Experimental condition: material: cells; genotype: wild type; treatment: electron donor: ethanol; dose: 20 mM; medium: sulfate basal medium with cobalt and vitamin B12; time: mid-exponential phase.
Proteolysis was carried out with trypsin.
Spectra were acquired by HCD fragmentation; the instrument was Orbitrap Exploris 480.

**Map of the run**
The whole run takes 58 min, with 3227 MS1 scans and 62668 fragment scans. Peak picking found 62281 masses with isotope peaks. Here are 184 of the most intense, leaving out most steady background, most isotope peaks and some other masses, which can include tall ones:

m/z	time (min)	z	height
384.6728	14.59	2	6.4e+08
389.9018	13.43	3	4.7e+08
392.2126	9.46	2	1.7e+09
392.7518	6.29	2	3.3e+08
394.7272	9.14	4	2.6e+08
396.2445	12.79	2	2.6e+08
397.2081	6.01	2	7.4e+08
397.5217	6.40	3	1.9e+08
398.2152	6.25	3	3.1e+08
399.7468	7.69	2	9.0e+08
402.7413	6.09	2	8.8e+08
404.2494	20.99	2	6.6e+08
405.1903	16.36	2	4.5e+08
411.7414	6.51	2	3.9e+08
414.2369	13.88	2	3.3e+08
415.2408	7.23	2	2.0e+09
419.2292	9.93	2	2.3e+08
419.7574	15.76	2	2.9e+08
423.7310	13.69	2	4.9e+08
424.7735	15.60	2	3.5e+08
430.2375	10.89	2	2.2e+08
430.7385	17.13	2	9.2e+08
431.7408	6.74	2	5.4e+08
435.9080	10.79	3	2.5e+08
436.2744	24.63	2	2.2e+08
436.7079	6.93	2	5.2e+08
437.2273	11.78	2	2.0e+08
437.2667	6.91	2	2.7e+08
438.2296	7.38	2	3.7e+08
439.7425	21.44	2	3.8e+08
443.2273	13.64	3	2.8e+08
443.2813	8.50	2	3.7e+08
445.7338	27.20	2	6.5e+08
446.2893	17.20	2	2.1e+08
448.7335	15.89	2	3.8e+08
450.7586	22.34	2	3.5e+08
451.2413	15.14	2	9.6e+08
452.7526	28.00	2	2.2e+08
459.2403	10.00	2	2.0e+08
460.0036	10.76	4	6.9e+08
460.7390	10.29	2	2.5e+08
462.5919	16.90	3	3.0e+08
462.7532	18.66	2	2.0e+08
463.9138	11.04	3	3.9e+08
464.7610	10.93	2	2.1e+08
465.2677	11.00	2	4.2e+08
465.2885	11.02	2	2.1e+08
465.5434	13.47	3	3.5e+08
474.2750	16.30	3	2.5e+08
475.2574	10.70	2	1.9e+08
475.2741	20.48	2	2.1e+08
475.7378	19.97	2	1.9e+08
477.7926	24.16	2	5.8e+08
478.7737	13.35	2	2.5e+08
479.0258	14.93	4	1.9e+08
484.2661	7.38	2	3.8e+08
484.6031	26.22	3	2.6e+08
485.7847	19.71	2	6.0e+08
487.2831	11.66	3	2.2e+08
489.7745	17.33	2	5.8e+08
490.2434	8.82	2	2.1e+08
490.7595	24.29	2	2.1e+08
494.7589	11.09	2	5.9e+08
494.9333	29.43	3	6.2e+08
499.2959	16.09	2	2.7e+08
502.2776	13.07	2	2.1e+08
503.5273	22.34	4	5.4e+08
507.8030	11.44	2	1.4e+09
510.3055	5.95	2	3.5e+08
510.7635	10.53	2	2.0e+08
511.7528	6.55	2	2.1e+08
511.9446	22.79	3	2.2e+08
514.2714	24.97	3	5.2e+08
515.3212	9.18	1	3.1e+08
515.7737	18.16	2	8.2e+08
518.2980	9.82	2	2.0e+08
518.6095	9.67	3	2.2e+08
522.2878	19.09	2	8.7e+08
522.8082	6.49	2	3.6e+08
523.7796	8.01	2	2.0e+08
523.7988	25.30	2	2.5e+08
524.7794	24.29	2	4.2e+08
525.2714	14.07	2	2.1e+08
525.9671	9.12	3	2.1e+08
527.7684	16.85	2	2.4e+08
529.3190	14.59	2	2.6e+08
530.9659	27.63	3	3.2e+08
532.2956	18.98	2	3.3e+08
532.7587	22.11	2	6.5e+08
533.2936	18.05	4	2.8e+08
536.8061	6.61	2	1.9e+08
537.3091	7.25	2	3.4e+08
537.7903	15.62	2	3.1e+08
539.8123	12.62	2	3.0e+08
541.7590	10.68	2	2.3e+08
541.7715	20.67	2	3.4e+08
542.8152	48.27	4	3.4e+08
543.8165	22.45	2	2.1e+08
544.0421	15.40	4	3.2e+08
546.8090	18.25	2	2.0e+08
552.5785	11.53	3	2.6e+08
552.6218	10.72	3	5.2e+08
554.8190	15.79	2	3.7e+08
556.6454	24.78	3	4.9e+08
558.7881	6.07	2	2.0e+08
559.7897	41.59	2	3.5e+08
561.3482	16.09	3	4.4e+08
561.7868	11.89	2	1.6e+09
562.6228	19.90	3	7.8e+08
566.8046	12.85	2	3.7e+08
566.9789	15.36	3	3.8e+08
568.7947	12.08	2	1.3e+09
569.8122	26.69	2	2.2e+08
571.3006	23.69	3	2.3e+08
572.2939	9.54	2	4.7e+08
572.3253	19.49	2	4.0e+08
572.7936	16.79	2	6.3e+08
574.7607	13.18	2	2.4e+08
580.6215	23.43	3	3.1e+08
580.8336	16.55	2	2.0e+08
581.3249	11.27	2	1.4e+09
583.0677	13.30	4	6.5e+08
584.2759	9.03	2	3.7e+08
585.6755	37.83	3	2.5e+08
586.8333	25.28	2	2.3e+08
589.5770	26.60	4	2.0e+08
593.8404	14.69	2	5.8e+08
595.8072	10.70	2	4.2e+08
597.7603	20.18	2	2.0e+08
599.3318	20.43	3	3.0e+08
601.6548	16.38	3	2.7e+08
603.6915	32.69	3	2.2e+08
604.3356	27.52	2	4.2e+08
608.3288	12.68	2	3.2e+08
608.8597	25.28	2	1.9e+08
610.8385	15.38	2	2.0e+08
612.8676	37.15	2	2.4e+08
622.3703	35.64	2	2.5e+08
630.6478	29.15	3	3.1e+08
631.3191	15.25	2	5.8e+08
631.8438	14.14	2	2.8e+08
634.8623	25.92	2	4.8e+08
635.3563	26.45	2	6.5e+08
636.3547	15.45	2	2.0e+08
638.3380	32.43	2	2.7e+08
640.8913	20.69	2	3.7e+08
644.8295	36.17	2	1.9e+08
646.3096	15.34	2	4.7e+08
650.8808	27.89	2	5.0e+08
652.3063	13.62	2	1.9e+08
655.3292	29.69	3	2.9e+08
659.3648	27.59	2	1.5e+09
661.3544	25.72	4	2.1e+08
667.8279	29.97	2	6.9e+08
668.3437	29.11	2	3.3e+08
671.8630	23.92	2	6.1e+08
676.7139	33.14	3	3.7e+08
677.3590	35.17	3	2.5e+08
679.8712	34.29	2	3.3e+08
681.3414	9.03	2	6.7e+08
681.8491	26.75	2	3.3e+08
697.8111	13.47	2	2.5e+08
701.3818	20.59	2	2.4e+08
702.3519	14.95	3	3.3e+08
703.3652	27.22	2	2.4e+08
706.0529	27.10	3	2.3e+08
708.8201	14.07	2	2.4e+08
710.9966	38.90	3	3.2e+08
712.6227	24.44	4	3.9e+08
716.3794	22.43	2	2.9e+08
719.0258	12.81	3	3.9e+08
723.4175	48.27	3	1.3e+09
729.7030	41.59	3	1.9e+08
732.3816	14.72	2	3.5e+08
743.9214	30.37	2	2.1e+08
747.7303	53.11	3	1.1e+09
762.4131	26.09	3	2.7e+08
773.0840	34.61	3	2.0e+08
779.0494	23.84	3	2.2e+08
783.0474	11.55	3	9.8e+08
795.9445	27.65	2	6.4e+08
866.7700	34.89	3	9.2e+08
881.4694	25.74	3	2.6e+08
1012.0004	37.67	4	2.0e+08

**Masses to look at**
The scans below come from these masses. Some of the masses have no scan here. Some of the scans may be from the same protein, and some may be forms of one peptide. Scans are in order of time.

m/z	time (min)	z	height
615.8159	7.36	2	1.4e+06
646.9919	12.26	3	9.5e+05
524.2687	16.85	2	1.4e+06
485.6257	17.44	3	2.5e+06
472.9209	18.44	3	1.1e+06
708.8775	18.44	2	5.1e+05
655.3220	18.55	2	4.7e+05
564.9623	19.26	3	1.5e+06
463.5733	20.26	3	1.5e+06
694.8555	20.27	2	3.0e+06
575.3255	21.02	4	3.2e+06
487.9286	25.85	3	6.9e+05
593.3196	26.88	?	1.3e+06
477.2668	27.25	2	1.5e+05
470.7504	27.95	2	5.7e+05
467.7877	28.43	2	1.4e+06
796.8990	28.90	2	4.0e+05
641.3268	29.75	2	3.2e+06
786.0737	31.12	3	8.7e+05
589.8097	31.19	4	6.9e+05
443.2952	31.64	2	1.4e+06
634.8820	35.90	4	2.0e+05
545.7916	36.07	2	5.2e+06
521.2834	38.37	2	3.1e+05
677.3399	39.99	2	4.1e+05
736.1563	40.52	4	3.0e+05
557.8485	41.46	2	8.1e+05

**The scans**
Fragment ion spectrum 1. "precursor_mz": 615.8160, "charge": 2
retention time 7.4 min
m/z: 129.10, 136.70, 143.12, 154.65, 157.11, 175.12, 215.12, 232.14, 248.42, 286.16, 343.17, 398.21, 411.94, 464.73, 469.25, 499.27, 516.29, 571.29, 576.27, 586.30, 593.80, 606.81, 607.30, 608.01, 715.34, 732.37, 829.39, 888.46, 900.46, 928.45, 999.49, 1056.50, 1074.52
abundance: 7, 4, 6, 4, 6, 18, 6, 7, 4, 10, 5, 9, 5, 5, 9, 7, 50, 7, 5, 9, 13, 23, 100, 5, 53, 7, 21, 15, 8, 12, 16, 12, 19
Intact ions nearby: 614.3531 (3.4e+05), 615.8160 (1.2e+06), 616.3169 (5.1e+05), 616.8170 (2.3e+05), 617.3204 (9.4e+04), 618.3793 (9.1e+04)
Candidates:
- RGEGVTDNVAGR - high
Protein: YkgJ family cysteine cluster protein (C3Y92_18600, A0A4P6HS61, Solidesulfovibrio carbinolicus)
Identified fragments:
157.11	y(1)-18
175.12	y(1)
215.12	y(2)-17
232.14	y(2)
286.16	y(3)-17
343.17	b(3)
464.73	b(9)^2
499.27	b(5)
516.29	y(5)
606.81	prec-18^2
607.30	prec-17^2
715.34	b(7)
732.37	y(7)
829.39	b(8)
888.46	y(9)
900.46	a(9)
928.45	b(9)
999.49	b(10)
1056.50	b(11)
1074.52	y(11)

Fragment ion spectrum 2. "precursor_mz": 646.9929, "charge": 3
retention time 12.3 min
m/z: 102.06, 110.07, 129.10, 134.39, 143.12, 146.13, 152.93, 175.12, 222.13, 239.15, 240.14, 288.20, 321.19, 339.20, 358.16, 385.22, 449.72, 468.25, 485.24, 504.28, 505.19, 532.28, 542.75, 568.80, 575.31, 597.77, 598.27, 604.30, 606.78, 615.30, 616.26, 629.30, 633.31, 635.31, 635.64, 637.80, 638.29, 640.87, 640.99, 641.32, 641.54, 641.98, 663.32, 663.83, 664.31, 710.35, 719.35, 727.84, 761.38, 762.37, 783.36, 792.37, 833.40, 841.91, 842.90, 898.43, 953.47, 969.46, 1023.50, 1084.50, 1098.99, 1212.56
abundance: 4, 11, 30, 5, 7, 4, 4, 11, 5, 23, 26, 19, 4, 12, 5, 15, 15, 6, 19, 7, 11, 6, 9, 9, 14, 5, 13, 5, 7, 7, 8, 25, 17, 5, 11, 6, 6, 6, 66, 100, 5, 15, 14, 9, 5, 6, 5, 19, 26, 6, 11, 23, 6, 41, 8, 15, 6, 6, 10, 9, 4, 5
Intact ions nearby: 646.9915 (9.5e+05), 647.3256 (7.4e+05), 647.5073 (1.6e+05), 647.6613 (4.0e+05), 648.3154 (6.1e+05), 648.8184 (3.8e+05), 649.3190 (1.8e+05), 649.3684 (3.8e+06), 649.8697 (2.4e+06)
Candidates:
- QKVEELQDAHQESELR - high
Protein: histidine kinase (C3Y92_00600, A0A4P6HQI6, Solidesulfovibrio carbinolicus)
Identified fragments:
102.06	Imm-E
110.07	Imm-H
175.12	y(1)
239.15	b(2)-18
240.14	b(2)-17
288.20	y(2)
339.20	b(3)-17
358.16	internal VEE
449.72	y(7)^2
468.25	b(4)-17
485.24	y(8)^2
504.28	y(4)
542.75	y(9)^2
598.27	y(10)-17^2
604.30	y(15)^3
606.78	y(10)^2
615.30	y(5)-18
633.31	y(5)
640.99	prec-18^3
641.32	prec-17^3
663.32	y(11)^2
727.84	y(12)^2
761.38	y(6)
783.36	y(13)-18^2
792.37	y(13)^2
833.40	y(14)-17^2
841.91	y(14)^2
898.43	y(7)
953.47	b(8)-17
1023.50	b(9)-18
1084.50	y(9)
1212.56	y(10)

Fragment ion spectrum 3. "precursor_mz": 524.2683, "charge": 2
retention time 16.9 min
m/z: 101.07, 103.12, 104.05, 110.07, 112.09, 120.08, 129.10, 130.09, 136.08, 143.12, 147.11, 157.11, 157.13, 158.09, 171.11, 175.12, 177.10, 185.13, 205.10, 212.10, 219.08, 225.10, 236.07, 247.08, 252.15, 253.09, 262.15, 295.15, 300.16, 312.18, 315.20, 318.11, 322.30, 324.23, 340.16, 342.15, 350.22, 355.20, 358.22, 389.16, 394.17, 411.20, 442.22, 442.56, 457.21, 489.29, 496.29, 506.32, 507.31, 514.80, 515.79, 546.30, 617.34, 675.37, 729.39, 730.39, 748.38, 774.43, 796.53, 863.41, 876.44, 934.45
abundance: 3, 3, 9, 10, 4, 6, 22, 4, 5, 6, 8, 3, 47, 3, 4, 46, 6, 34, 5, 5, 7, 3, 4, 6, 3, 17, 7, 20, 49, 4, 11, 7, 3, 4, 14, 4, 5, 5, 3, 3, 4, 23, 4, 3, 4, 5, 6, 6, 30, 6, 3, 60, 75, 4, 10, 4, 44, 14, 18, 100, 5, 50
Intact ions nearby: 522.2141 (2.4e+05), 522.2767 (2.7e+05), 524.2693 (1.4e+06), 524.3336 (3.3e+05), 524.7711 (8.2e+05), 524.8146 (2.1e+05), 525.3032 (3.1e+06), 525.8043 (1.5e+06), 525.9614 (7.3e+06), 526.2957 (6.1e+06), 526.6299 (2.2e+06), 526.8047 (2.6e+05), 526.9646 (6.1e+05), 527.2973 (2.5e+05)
Candidates:
- LADMAGNLSR - high
Protein: SGNH hydrolase-type esterase domain-containing protein (C3Y92_18195, A0A4P6HP67, Solidesulfovibrio carbinolicus)
Identified fragments:
104.05	Imm-M
112.09	Imm-R-17
157.11	y(1)-18
157.13	a(2)
158.09	y(1)-17
175.12	y(1)
185.13	b(2)
219.08	internal DM-28
247.08	internal DM
262.15	y(2)
300.16	b(3)
318.11	internal ADM
489.29	y(4)
546.30	y(5)
617.34	y(6)
748.38	y(7)
863.41	y(8)
934.45	y(9)

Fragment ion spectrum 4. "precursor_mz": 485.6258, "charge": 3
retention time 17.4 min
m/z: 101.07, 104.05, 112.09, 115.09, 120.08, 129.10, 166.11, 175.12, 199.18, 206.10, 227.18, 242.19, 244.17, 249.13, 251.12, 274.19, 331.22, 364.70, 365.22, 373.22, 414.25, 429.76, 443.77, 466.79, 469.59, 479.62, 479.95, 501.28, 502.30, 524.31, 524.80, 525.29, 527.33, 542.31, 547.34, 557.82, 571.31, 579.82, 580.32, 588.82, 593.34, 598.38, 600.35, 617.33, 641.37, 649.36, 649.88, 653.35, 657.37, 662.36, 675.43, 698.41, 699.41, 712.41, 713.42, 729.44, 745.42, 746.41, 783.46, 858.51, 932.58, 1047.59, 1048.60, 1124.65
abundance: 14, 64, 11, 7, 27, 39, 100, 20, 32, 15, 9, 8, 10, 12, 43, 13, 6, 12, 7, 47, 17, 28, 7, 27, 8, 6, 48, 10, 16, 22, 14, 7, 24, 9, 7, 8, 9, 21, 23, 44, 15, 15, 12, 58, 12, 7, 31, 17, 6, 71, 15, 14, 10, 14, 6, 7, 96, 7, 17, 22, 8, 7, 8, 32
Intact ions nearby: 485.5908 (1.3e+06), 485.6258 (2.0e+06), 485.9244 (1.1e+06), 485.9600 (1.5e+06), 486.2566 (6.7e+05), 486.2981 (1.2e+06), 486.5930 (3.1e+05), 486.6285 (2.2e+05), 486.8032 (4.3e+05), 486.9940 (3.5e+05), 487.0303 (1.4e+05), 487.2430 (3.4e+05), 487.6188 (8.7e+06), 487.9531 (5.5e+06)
Candidates:
- RVSAIAQGIIDRR - high
Protein: Uncharacterized protein (C3Y92_20275, A0A4P6HTT8, Solidesulfovibrio carbinolicus)
Identified fragments:
101.07	Imm-Q
112.09	Imm-R-17
120.08	b(2)-17^2
166.11	y(2)^2
175.12	y(1)
331.22	y(2)
365.22	y(6)^2
414.25	b(4)
479.62	prec-18^3
479.95	prec-17^3
527.33	b(5)
542.31	y(4)-17
600.35	y(11)^2
641.37	y(12)-17^2
649.88	y(12)^2
712.41	y(6)-17
729.44	y(6)
783.46	b(8)
1124.65	b(11)

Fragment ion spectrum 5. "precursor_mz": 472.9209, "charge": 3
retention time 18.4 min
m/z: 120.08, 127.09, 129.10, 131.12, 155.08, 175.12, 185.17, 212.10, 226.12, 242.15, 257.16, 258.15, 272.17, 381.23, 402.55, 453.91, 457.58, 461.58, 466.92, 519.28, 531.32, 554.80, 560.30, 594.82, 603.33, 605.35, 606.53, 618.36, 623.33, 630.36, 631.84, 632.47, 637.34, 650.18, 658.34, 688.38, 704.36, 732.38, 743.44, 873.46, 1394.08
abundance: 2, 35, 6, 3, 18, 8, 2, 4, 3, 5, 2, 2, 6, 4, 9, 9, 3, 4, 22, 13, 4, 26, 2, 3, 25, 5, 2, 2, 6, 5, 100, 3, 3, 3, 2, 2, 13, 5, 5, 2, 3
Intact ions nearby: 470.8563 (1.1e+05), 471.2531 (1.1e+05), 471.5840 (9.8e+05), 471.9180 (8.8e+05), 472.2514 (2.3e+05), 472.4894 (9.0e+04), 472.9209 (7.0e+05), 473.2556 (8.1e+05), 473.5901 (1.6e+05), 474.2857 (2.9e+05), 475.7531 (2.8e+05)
Candidates:
- GPGPAFERPYAVR - high
Protein: TIGR03943 family protein (C3Y92_14600, A0A4P6HNN3, Solidesulfovibrio carbinolicus)
Identified fragments:
120.08	Imm-F
127.09	a(2)
155.08	b(2)
175.12	y(1)
212.10	b(3)
226.12	internal GPA
257.16	y(2)-17
381.23	y(6)^2
402.55	y(10)^3
453.91	y(12)^3
466.92	prec-18^3
519.28	y(8)^2
554.80	y(9)^2
594.82	y(10)-17^2
603.33	y(10)^2
605.35	y(5)
623.33	y(11)-17^2
631.84	y(11)^2
873.46	y(7)-17

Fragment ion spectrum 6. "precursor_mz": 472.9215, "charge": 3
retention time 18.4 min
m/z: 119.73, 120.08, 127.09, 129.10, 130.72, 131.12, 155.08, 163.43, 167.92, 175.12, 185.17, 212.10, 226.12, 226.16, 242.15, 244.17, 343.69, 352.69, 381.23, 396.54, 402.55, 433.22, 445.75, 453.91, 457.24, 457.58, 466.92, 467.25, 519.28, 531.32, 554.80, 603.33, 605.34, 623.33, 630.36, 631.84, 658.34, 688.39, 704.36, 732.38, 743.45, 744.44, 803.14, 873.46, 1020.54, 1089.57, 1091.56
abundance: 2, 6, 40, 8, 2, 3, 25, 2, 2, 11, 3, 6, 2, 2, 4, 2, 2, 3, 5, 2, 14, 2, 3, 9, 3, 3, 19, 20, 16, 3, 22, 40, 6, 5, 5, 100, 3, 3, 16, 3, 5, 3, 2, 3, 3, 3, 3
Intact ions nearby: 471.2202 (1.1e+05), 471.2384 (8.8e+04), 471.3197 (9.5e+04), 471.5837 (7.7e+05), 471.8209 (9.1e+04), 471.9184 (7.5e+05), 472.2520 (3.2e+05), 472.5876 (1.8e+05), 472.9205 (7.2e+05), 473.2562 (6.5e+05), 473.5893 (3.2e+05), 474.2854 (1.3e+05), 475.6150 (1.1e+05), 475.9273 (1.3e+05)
Same precursor as scan 5 and at about the same time. Shared peaks include that scan's y(5), y(6)^2, y(8)^2, y(9)^2, y(10)^2, y(10)^3, y(11)^2 and y(12)^3.
Candidates:
- GPGPAFERPYAVR - high
Protein: TIGR03943 family protein (C3Y92_14600, A0A4P6HNN3, Solidesulfovibrio carbinolicus)
Identified fragments:
120.08	Imm-F
127.09	a(2)
155.08	b(2)
175.12	y(1)
212.10	b(3)
226.12	internal GPA
381.23	y(6)^2
402.55	y(10)^3
445.75	y(7)^2
453.91	y(12)^3
466.92	prec-18^3
467.25	prec-18^3 M+1
519.28	y(8)^2
554.80	y(9)^2
603.33	y(10)^2
605.34	y(5)
623.33	y(11)-17^2
631.84	y(11)^2
873.46	y(7)-17
1020.54	y(8)-17
1091.56	y(9)-17

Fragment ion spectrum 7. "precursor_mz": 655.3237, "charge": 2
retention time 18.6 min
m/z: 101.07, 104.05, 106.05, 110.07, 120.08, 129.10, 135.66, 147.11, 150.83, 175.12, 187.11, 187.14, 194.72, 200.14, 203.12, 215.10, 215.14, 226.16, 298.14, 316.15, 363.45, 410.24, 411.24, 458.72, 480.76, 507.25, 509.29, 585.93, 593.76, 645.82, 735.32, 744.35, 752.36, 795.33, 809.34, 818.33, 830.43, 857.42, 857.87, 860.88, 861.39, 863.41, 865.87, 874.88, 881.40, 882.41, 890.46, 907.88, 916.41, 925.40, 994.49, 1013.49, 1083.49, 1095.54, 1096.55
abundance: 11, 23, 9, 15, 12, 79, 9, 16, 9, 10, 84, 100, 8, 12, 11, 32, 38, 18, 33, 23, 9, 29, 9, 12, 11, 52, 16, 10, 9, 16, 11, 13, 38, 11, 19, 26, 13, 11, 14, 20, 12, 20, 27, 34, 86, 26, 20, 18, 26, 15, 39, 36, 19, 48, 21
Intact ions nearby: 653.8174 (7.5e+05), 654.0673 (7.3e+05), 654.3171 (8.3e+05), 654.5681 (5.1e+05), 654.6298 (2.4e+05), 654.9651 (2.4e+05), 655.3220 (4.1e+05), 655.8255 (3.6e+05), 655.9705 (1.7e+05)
Candidates:
- DVTLENEYQAK - high
Protein: histidine kinase (C3Y92_00600, A0A4P6HQI6, Solidesulfovibrio carbinolicus)
Identified fragments:
101.07	Imm-Q
129.10	y(1)-18
147.11	y(1)
187.11	a(2)
200.14	y(2)-18
215.10	b(2)
298.14	b(3)-18
316.15	b(3)
752.36	y(6)
881.40	y(7)
994.49	y(8)
1095.54	y(9)

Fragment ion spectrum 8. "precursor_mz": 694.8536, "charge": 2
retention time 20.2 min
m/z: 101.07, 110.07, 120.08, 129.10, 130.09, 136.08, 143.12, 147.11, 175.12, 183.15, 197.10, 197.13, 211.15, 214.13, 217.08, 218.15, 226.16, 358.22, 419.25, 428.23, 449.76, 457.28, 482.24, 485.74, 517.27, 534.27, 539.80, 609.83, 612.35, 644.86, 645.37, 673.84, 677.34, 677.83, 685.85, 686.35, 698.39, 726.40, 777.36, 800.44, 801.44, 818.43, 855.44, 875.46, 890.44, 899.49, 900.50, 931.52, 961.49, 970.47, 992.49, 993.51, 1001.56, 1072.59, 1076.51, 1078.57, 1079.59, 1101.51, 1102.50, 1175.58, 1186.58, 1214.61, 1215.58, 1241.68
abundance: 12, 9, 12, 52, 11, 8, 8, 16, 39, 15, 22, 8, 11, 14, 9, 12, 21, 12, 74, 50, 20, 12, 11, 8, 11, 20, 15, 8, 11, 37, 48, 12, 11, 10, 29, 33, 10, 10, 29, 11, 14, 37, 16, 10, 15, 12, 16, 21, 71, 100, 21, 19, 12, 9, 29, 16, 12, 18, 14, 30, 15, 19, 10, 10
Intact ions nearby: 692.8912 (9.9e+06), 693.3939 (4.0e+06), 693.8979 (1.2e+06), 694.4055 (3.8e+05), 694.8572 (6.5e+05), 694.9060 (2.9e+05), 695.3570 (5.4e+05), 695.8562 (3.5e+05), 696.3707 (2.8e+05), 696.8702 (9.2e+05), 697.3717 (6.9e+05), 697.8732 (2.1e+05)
Candidates:
- GRVDAINEDMLR - high
Protein: Uncharacterized protein (C3Y92_20275, A0A4P6HTT8, Solidesulfovibrio carbinolicus)
Identified fragments:
175.12	y(1)
197.10	b(2)-17
214.13	b(2)
419.25	y(3)
428.23	b(4)
482.24	b(5)-17
485.74	b(9)^2
534.27	y(4)
612.35	b(6)
685.85	prec-18^2
686.35	prec-17^2
726.40	b(7)
777.36	y(6)
855.44	b(8)
890.44	y(7)
961.49	y(8)
970.47	b(9)
1076.51	y(9)
1101.51	b(10)
1175.58	y(10)
1214.61	b(11)

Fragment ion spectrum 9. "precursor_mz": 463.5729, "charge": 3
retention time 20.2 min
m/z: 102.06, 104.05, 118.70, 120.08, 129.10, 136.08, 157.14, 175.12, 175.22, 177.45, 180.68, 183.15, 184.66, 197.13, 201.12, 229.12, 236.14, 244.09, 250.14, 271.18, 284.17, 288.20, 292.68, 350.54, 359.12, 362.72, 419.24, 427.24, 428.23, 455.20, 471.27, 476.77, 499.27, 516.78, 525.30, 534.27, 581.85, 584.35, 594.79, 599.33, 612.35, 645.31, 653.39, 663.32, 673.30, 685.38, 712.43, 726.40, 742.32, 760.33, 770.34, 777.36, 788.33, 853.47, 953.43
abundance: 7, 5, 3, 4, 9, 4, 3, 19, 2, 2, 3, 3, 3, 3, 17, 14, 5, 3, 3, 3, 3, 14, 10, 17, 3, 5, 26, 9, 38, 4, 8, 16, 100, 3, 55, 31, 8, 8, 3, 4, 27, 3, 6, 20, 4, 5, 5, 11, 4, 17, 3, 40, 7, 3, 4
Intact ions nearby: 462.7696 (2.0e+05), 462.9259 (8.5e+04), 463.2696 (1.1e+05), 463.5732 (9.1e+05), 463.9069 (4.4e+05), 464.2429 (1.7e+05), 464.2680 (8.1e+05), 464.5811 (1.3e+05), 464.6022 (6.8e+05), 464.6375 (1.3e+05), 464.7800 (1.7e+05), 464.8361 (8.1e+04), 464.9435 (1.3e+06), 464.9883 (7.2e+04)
The same neutral mass as scan 8, at another charge and at about the same time. The peaks in common include that scan's b(4), b(6), b(7), y(1), y(3), y(4) and y(6).
Candidates:
- GRVDAINEDMLR - high
Protein: Uncharacterized protein (C3Y92_20275, A0A4P6HTT8, Solidesulfovibrio carbinolicus)
Identified fragments:
102.06	Imm-E
104.05	Imm-M
175.12	y(1)
244.09	internal NE
271.18	y(2)-17
288.20	y(2)
419.24	y(3)
428.23	b(4)
471.27	a(5)
499.27	b(5)
534.27	y(4)
584.35	a(6)
612.35	b(6)
645.31	y(5)-18
663.32	y(5)
726.40	b(7)
760.33	y(6)-17
777.36	y(6)
953.43	b(9)-17

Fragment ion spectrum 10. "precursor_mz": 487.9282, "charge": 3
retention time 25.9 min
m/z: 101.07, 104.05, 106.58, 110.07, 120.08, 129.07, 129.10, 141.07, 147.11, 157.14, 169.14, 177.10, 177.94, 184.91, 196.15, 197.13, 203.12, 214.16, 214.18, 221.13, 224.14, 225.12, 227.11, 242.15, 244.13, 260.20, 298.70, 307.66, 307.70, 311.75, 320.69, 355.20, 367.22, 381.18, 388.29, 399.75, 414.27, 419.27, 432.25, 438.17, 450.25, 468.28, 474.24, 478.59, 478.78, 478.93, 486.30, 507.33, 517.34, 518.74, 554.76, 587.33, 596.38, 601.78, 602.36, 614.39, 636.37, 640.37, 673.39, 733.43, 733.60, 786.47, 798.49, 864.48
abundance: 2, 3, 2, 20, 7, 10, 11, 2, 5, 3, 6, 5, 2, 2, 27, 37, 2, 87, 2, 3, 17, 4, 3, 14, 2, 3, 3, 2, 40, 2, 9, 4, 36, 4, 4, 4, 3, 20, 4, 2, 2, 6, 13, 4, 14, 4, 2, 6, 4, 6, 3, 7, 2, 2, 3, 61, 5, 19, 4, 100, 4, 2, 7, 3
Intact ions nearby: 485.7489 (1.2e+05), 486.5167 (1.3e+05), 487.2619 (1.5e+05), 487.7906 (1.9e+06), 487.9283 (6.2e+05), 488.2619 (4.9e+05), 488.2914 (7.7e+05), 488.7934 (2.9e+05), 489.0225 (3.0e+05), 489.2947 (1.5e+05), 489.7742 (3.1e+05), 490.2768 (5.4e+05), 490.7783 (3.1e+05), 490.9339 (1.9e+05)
Candidates: unidentified

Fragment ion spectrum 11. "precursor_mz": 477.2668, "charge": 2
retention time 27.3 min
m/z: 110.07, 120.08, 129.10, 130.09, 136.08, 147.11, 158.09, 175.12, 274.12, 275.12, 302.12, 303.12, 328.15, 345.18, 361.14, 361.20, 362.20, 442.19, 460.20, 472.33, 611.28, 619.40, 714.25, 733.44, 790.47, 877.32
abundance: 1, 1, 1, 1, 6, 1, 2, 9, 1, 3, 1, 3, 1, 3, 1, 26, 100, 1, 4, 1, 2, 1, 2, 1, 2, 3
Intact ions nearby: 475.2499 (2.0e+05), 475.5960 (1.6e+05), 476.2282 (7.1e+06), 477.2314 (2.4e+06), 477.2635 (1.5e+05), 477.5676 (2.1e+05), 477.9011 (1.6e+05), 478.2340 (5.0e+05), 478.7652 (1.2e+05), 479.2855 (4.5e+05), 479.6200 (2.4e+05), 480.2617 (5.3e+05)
Candidates:
- YGNFLLAR - fairly high
Protein: SGNH hydrolase-type esterase domain-containing protein (C3Y92_18195, A0A4P6HP67, Solidesulfovibrio carbinolicus)
Identified fragments:
120.08	Imm-F
136.08	Imm-Y
158.09	y(1)-17
175.12	y(1)
472.33	y(4)
619.40	y(5)
733.44	y(6)
790.47	y(7)

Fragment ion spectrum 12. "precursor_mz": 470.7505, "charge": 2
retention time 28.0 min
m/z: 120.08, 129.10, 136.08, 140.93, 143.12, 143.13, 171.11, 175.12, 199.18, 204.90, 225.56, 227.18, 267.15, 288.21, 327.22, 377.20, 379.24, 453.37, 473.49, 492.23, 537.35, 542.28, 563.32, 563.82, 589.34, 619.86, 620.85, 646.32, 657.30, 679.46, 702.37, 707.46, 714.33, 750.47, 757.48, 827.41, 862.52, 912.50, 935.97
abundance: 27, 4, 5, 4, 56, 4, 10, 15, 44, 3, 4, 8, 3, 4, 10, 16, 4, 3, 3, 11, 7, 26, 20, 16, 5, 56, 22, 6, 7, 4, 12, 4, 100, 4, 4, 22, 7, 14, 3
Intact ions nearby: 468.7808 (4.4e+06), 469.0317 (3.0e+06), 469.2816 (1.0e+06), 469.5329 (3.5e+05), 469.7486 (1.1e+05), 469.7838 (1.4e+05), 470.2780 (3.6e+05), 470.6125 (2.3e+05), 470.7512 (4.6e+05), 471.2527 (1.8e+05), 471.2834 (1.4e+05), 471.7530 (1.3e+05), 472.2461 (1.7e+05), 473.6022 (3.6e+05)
Candidates:
- LLGDYFGR - high
Protein: lipoate--protein ligase (C3Y92_04435, A0A4P6HYU1, Solidesulfovibrio carbinolicus)
Identified fragments:
120.08	Imm-F
136.08	Imm-Y
175.12	y(1)
199.18	a(2)
227.18	b(2)
542.28	y(4)
657.30	y(5)
714.33	y(6)
827.41	y(7)
Likely also present: GILGRPLPLDAMR (3+, m/z 470.28): b(2) 171.11, y(3) 377.20, y(4) 492.23, y(6) 702.37, b(7) 707.46, y(8) 912.50

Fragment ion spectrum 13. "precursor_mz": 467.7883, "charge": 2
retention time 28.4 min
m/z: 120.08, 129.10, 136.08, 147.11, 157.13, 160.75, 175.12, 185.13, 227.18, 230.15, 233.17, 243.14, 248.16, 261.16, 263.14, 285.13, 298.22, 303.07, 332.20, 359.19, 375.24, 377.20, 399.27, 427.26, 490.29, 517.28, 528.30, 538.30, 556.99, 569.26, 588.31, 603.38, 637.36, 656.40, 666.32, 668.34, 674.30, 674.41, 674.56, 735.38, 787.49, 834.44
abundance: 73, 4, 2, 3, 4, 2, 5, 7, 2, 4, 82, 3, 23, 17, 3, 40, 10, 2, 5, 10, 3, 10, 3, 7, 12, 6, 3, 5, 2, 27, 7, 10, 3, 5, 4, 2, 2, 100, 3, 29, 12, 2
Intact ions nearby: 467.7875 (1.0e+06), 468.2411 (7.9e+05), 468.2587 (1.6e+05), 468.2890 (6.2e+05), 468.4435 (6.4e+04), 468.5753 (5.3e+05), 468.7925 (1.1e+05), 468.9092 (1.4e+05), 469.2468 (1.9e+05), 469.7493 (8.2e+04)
Candidates:
- FIALLETK - high
Protein: Dihydroorotate dehydrogenase (C3Y92_13460, A0A4P6HMB5, Solidesulfovibrio carbinolicus)
Identified fragments:
120.08	Imm-F
129.10	y(1)-18
147.11	y(1)
157.13	internal IA-28
185.13	internal IA
227.18	internal LL
230.15	y(2)-18
233.17	a(2)
243.14	internal LE
248.16	y(2)
261.16	b(2)
298.22	internal IAL
332.20	b(3)
359.19	y(3)-18
377.20	y(3)
427.26	internal ALLE
490.29	y(4)
603.38	y(5)
656.40	y(6)-18
674.41	y(6)
787.49	y(7)

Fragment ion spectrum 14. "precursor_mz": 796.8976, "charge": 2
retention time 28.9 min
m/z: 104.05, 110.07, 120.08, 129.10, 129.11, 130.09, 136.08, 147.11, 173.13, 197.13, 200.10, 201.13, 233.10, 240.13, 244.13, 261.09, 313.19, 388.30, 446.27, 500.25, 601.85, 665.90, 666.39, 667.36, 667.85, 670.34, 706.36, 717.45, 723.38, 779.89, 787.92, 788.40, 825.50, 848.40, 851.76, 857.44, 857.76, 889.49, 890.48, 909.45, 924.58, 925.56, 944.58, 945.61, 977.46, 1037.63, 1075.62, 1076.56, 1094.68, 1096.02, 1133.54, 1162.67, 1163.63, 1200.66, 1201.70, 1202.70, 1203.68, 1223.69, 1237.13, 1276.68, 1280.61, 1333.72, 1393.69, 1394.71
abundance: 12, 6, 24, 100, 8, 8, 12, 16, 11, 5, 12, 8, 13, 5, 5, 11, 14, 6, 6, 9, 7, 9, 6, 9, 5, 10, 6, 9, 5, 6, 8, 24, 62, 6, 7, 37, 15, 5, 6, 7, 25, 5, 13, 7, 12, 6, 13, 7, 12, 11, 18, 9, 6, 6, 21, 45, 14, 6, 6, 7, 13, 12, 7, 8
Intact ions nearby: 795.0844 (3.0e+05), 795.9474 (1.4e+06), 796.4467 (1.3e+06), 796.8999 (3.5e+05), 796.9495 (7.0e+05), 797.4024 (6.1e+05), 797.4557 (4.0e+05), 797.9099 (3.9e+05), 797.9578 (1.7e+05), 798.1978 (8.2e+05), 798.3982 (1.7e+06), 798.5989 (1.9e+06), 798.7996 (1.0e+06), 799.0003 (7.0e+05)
Candidates:
- QALFGVEDATDEGLK - high
Protein: Uncharacterized protein (C3Y92_20275, A0A4P6HTT8, Solidesulfovibrio carbinolicus)
Identified fragments:
120.08	Imm-F
129.10	y(1)-18
130.09	y(1)-17
147.11	y(1)
200.10	b(2)
313.19	b(3)
446.27	y(4)
500.25	b(5)-17
788.40	prec-17^2
848.40	y(8)
977.46	y(9)
1133.54	y(11)
1280.61	y(12)
1393.69	y(13)

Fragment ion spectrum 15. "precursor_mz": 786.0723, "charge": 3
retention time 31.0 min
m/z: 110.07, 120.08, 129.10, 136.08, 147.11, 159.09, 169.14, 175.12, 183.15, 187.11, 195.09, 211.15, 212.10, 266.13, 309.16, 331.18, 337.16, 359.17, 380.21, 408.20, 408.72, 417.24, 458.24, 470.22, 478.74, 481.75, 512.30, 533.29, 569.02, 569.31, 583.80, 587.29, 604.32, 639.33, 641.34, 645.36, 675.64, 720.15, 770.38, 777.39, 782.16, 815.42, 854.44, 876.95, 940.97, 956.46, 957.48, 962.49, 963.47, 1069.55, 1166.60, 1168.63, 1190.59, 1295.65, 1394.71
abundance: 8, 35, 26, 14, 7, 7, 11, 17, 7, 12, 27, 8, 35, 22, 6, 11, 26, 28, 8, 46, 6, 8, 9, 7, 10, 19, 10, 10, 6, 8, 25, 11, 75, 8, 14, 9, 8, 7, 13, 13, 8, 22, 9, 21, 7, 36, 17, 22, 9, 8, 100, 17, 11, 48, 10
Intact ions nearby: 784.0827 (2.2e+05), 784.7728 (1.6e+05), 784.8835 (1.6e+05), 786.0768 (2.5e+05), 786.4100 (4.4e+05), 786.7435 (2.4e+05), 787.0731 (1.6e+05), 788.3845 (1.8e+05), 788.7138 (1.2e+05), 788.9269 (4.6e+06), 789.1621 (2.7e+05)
Candidates:
- GHAAAPVPNFVEPIWEEHLSR - high
Protein: Uncharacterized protein (C3Y92_20275, A0A4P6HTT8, Solidesulfovibrio carbinolicus)
Identified fragments:
110.07	Imm-H
120.08	Imm-F
159.09	Imm-W
175.12	y(1)
183.15	internal PI-28
195.09	b(2)
211.15	internal PI
212.10	internal PN
266.13	b(3)
337.16	b(4)
359.17	internal PNF
380.21	a(5)
408.20	b(5)
458.24	internal VPNF
470.22	y(7)-17^2
478.74	y(7)^2
481.75	b(10)^2
512.30	y(4)
583.80	y(9)^2
587.29	b(12)-17^2
604.32	b(7)
639.33	y(10)-18^2
641.34	y(5)
770.38	y(6)
815.42	b(9)
876.95	y(14)^2
956.46	y(7)
962.49	b(10)
1069.55	y(8)
1166.60	y(9)
1190.59	b(12)
1295.65	y(10)
1394.71	y(11)

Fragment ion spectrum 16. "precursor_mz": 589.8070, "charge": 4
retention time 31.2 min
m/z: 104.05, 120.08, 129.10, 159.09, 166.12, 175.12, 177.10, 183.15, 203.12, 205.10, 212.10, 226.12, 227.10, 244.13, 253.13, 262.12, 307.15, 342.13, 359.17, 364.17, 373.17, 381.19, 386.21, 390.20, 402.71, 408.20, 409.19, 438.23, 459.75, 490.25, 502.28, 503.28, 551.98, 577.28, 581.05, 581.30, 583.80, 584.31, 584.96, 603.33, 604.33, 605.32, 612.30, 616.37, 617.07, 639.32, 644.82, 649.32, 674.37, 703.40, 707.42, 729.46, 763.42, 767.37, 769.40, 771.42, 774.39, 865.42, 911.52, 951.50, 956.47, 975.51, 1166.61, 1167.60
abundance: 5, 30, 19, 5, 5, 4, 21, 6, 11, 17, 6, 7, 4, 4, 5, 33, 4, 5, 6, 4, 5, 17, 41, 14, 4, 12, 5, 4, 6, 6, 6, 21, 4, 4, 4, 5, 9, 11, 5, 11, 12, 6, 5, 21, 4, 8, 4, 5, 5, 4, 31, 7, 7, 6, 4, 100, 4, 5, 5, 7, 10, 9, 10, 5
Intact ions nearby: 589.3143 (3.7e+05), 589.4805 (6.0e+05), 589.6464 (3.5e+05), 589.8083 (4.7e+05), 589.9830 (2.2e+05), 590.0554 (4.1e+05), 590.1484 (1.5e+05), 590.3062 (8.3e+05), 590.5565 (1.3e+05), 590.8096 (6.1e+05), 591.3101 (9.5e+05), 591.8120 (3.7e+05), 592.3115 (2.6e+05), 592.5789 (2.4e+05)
The same neutral mass as scan 15, at another charge and at about the same time. The peaks in common include scan 15's b(5), b(7), y(1), y(7), y(9) and y(9)^2.
Candidates:
- GHAAAPVPNFVEPIWEEHLSR - fairly high
Protein: Uncharacterized protein (C3Y92_20275, A0A4P6HTT8, Solidesulfovibrio carbinolicus)
Identified fragments:
120.08	Imm-F
159.09	Imm-W
175.12	y(1)
244.13	b(6)-18^2
253.13	b(6)^2
408.20	b(5)
583.80	y(9)^2
584.31	y(9)^2 M+1
584.96	y(14)^3
604.33	b(7)
639.32	y(10)-18^2
956.47	y(7)
1166.61	y(9)
Likely also present: GFGFPALAM(ox)PR (2+, m/z 590.31): b(2) 205.10, b(3) 262.12, y(4) 490.25, b(6) 577.28, y(5) 603.33, y(6) 674.37, y(7) 771.42

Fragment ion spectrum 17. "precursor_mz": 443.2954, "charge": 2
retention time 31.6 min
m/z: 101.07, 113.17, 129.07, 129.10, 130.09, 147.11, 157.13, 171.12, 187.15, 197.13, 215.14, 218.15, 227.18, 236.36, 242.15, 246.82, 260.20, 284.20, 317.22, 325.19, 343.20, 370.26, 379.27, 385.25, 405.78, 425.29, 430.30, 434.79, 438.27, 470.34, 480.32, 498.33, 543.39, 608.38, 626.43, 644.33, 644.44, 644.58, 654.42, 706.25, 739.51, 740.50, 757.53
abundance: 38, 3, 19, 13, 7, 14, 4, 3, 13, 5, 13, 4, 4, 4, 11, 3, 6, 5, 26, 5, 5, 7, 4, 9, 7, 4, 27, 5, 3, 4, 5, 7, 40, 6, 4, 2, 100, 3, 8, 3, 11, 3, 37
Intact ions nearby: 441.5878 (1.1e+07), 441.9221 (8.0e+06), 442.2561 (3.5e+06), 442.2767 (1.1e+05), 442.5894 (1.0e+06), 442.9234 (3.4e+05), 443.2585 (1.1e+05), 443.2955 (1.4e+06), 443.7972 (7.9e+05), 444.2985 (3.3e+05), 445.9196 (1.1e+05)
Candidates:
- GALTLLGIK - high
Protein: Uncharacterized protein (C3Y92_20275, A0A4P6HTT8, Solidesulfovibrio carbinolicus)
Identified fragments:
101.07	a(2)
129.07	b(2)
129.10	y(1)-18
130.09	y(1)-17
147.11	y(1)
171.12	internal LG
187.15	internal LT-28
197.13	internal LT-18
215.14	internal LT
227.18	internal LL
242.15	b(3)
260.20	y(2)
284.20	internal LLG
317.22	y(3)
325.19	b(4)-18
343.20	b(4)
370.26	y(7)-18^2
379.27	y(7)^2
385.25	internal TLLG
405.78	y(8)-18^2
430.30	y(4)
434.79	prec-17^2
438.27	b(5)-18
543.39	y(5)
608.38	b(7)-18
626.43	y(6)-18
644.44	y(6)
739.51	y(7)-18
740.50	y(7)-17
757.53	y(7)

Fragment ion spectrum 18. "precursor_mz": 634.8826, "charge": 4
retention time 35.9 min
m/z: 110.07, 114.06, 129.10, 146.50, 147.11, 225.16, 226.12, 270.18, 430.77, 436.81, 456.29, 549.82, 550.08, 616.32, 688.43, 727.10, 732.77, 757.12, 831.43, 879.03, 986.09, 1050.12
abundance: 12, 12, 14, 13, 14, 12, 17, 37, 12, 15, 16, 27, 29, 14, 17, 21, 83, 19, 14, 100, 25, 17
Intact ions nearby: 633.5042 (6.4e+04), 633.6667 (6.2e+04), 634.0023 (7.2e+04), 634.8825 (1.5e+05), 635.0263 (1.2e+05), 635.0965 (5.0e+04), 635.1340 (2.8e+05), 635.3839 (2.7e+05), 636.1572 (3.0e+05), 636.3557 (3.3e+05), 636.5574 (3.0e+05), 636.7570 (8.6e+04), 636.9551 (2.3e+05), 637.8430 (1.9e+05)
Candidates:
- LGVAPQTLPFHLGRPLAQALPALR - fairly high
Protein: YkgJ family cysteine cluster protein (C3Y92_18600, A0A4P6HS61, Solidesulfovibrio carbinolicus)
Identified fragments:
110.07	Imm-H
226.12	internal PQ
270.18	b(3)
456.29	y(4)
688.43	y(13)^2
732.77	y(20)^3
879.03	y(16)^2
986.09	y(18)^2
1050.12	y(19)^2

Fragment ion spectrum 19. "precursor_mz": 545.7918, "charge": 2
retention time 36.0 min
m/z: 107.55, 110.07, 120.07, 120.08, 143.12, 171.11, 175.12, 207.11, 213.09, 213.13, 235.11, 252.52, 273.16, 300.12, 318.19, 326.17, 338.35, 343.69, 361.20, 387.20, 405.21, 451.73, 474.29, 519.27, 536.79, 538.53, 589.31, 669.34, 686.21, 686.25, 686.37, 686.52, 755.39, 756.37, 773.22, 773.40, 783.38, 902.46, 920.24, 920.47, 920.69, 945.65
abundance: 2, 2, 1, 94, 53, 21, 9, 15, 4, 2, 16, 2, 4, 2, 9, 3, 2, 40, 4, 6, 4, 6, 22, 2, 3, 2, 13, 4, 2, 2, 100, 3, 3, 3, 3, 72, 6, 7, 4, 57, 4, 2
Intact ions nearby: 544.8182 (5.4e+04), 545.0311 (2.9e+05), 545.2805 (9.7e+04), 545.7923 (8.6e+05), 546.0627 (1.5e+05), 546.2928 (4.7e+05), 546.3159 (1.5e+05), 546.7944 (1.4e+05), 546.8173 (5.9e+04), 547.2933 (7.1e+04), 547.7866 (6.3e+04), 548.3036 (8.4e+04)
Candidates:
- GLFSPDIWR - high
Protein: Uncharacterized protein (C3Y92_20275, A0A4P6HTT8, Solidesulfovibrio carbinolicus)
Identified fragments:
120.08	Imm-F
143.12	a(2)
171.11	b(2)
175.12	y(1)
207.11	internal FS-28
213.09	internal PD
235.11	internal FS
300.12	internal SPD
318.19	b(3)
326.17	internal PDI
343.69	y(5)^2
361.20	y(2)
387.20	y(6)^2
405.21	b(4)
451.73	y(7)-18^2
474.29	y(3)
536.79	prec-18^2
589.31	y(4)
669.34	y(5)-17
686.37	y(5)
755.39	y(6)-18
756.37	y(6)-17
773.40	y(6)
902.46	y(7)-18
920.47	y(7)

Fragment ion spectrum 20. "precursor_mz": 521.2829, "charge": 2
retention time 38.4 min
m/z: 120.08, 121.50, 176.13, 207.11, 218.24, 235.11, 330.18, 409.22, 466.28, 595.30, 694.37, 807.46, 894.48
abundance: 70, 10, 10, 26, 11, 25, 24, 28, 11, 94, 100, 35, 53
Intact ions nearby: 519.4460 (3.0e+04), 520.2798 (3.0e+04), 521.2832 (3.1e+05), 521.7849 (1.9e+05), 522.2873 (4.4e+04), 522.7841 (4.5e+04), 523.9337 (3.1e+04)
Candidates:
- FSIVWSFR - high
Protein: Uncharacterized protein (C3Y92_20275, A0A4P6HTT8, Solidesulfovibrio carbinolicus)
Identified fragments:
120.08	Imm-F
207.11	a(2)
235.11	b(2)
330.18	b(3)-18
409.22	y(3)
595.30	y(4)
694.37	y(5)
807.46	y(6)
894.48	y(7)

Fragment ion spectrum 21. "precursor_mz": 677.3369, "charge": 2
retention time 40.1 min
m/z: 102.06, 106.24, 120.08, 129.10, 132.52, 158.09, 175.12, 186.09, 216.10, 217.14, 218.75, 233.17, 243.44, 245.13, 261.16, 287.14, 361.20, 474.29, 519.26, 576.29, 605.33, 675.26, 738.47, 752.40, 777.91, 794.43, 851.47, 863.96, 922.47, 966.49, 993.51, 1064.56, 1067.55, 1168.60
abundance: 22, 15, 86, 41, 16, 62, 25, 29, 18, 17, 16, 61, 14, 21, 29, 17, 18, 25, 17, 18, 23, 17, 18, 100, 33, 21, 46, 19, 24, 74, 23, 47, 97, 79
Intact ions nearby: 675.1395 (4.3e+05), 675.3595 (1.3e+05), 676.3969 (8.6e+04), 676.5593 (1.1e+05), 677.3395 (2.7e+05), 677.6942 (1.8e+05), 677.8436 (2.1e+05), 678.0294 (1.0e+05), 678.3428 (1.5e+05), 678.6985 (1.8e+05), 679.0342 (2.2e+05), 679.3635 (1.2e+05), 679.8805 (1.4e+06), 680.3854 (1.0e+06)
Candidates:
- NATTDVFMLWR - high
Protein: lipoate--protein ligase (C3Y92_04435, A0A4P6HYU1, Solidesulfovibrio carbinolicus)
Identified fragments:
120.08	Imm-F
158.09	a(2)
175.12	y(1)
186.09	b(2)
287.14	b(3)
361.20	y(2)
474.29	y(3)
576.29	y(9)-17^2
605.33	y(4)
752.40	y(5)
851.47	y(6)
966.49	y(7)
1067.55	y(8)
1168.60	y(9)

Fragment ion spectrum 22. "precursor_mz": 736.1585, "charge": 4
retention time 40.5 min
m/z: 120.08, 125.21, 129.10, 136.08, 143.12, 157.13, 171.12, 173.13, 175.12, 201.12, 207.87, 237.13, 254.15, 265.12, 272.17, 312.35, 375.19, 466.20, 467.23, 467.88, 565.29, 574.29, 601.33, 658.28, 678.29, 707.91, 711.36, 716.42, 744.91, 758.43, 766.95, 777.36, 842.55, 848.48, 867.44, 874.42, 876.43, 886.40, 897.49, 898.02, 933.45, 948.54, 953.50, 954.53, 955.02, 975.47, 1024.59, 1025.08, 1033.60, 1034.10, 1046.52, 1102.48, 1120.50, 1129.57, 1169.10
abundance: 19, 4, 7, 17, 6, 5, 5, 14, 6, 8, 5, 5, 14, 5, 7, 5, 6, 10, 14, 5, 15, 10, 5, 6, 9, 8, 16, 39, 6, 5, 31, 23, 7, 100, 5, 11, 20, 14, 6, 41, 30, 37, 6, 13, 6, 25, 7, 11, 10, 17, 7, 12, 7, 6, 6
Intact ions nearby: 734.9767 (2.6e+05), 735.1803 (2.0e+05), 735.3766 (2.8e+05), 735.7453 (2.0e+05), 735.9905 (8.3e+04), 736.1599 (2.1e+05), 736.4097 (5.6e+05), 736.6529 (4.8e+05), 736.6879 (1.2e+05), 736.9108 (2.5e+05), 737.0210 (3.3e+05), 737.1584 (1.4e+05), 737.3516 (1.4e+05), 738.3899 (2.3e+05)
Candidates:
- AAAHDPDVVGLTVYTPTLYDALILTRR - fairly high
Protein: Uncharacterized protein (C3Y92_20275, A0A4P6HTT8, Solidesulfovibrio carbinolicus)
Identified fragments:
136.08	Imm-Y
173.13	internal TV-28
175.12	y(1)
201.12	internal TV
237.13	internal YT-28
265.12	internal YT
466.20	b(5)
467.23	b(10)^2
565.29	b(12)-18^2
678.29	b(7)
707.91	y(12)-17^2
716.42	y(12)^2
758.43	y(13)-17^2
766.95	y(13)^2
777.36	b(8)
848.48	y(14)^2
876.43	b(9)
898.02	y(15)^2
933.45	b(10)
948.54	y(16)^2
1024.59	y(18)-18^2
1025.08	y(18)-17^2
1033.60	y(18)^2
1034.10	y(18)^2 M+1
1046.52	b(11)
1129.57	b(12)-18
Likely also present: EREDQIDFSITYFMTGQK (3+, m/z 736.69): b(5) 658.28, y(6) 711.36, y(7) 874.42, b(7) 886.40, y(8) 975.47, b(9) 1120.50

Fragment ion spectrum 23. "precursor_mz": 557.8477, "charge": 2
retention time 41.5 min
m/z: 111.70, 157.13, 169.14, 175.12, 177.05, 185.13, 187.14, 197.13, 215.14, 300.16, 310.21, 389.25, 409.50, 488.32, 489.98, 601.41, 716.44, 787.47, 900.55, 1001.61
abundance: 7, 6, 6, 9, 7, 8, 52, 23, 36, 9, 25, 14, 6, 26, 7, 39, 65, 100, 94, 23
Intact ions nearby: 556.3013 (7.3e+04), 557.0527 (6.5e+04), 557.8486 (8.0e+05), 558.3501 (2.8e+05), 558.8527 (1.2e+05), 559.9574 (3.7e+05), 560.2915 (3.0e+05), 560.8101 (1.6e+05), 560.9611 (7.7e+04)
Candidates:
- LTLADLVTLR - high
Protein: YkgJ family cysteine cluster protein (C3Y92_18600, A0A4P6HS61, Solidesulfovibrio carbinolicus)
Identified fragments:
157.13	internal LA-28
175.12	y(1)
185.13	internal LA
187.14	a(2)
197.13	b(2)-18
215.14	b(2)
300.16	internal LAD
310.21	b(3)-18
389.25	y(3)
488.32	y(4)
601.41	y(5)
716.44	y(6)
787.47	y(7)
900.55	y(8)
1001.61	y(9)

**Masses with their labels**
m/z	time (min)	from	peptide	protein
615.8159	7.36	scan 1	RGEGVTDNVAGR	YkgJ family cysteine cluster protein (A0A4P6HS61)
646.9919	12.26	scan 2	QKVEELQDAHQESELR	histidine kinase (A0A4P6HQI6)
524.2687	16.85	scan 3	LADMAGNLSR	SGNH hydrolase-type esterase domain-containing protein (A0A4P6HP67)
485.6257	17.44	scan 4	RVSAIAQGIIDRR	Uncharacterized protein (A0A4P6HTT8)
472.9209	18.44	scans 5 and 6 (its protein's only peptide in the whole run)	GPGPAFERPYAVR	TIGR03943 family protein (A0A4P6HNN3) (rests on one peptide)
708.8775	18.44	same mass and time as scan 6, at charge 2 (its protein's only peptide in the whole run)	GPGPAFERPYAVR	TIGR03943 family protein (A0A4P6HNN3) (rests on one peptide)
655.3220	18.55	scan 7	DVTLENEYQAK	histidine kinase (A0A4P6HQI6)
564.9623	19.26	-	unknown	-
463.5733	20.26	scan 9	GRVDAINEDMLR	Uncharacterized protein (A0A4P6HTT8)
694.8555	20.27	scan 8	GRVDAINEDMLR	Uncharacterized protein (A0A4P6HTT8)
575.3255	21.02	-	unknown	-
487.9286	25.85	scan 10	unknown	-
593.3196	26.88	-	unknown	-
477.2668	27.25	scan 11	YGNFLLAR	SGNH hydrolase-type esterase domain-containing protein (A0A4P6HP67)
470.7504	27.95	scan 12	LLGDYFGR	lipoate--protein ligase (A0A4P6HYU1)
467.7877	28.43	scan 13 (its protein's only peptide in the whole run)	FIALLETK	Dihydroorotate dehydrogenase (A0A4P6HMB5) (rests on one peptide)
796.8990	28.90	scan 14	QALFGVEDATDEGLK	Uncharacterized protein (A0A4P6HTT8)
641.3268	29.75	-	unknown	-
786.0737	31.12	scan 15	GHAAAPVPNFVEPIWEEHLSR	Uncharacterized protein (A0A4P6HTT8)
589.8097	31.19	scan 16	GHAAAPVPNFVEPIWEEHLSR	Uncharacterized protein (A0A4P6HTT8)
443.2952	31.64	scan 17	GALTLLGIK	Uncharacterized protein (A0A4P6HTT8)
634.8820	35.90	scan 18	LGVAPQTLPFHLGRPLAQALPALR	YkgJ family cysteine cluster protein (A0A4P6HS61)
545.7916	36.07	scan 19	GLFSPDIWR	Uncharacterized protein (A0A4P6HTT8)
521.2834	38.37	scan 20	FSIVWSFR	Uncharacterized protein (A0A4P6HTT8)
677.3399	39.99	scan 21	NATTDVFMLWR	lipoate--protein ligase (A0A4P6HYU1)
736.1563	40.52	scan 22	AAAHDPDVVGLTVYTPTLYDALILTRR	Uncharacterized protein (A0A4P6HTT8)
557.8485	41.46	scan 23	LTLADLVTLR	YkgJ family cysteine cluster protein (A0A4P6HS61)

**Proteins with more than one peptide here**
- Scans 1, 18 and 23: 3 peptides of YkgJ family cysteine cluster protein (C3Y92_18600, A0A4P6HS61, Solidesulfovibrio carbinolicus). These scans cover residues 46-67 and 189-212 of its 225 residues.
- Scans 2 and 7: 2 peptides of histidine kinase (C3Y92_00600, A0A4P6HQI6, Solidesulfovibrio carbinolicus). These scans cover residues 34-49 and 158-168 of its 411 residues.
- Scans 3 and 11: 2 peptides of SGNH hydrolase-type esterase domain-containing protein (C3Y92_18195, A0A4P6HP67, Solidesulfovibrio carbinolicus). These scans cover residues 222-231 and 323-330 of its 507 residues.
- Scans 4, 8, 9, 14, 15, 16, 17, 19, 20 and 22: 8 peptides of Uncharacterized protein (C3Y92_20275, A0A4P6HTT8, Solidesulfovibrio carbinolicus). These scans cover residues 69-95, 261-293, 302-316, 394-423 and 463-471 of its 489 residues.
- Scans 12 and 21: 2 peptides of lipoate--protein ligase (C3Y92_04435, A0A4P6HYU1, Solidesulfovibrio carbinolicus). These scans cover residues 24-34 and 270-277 of its 323 residues.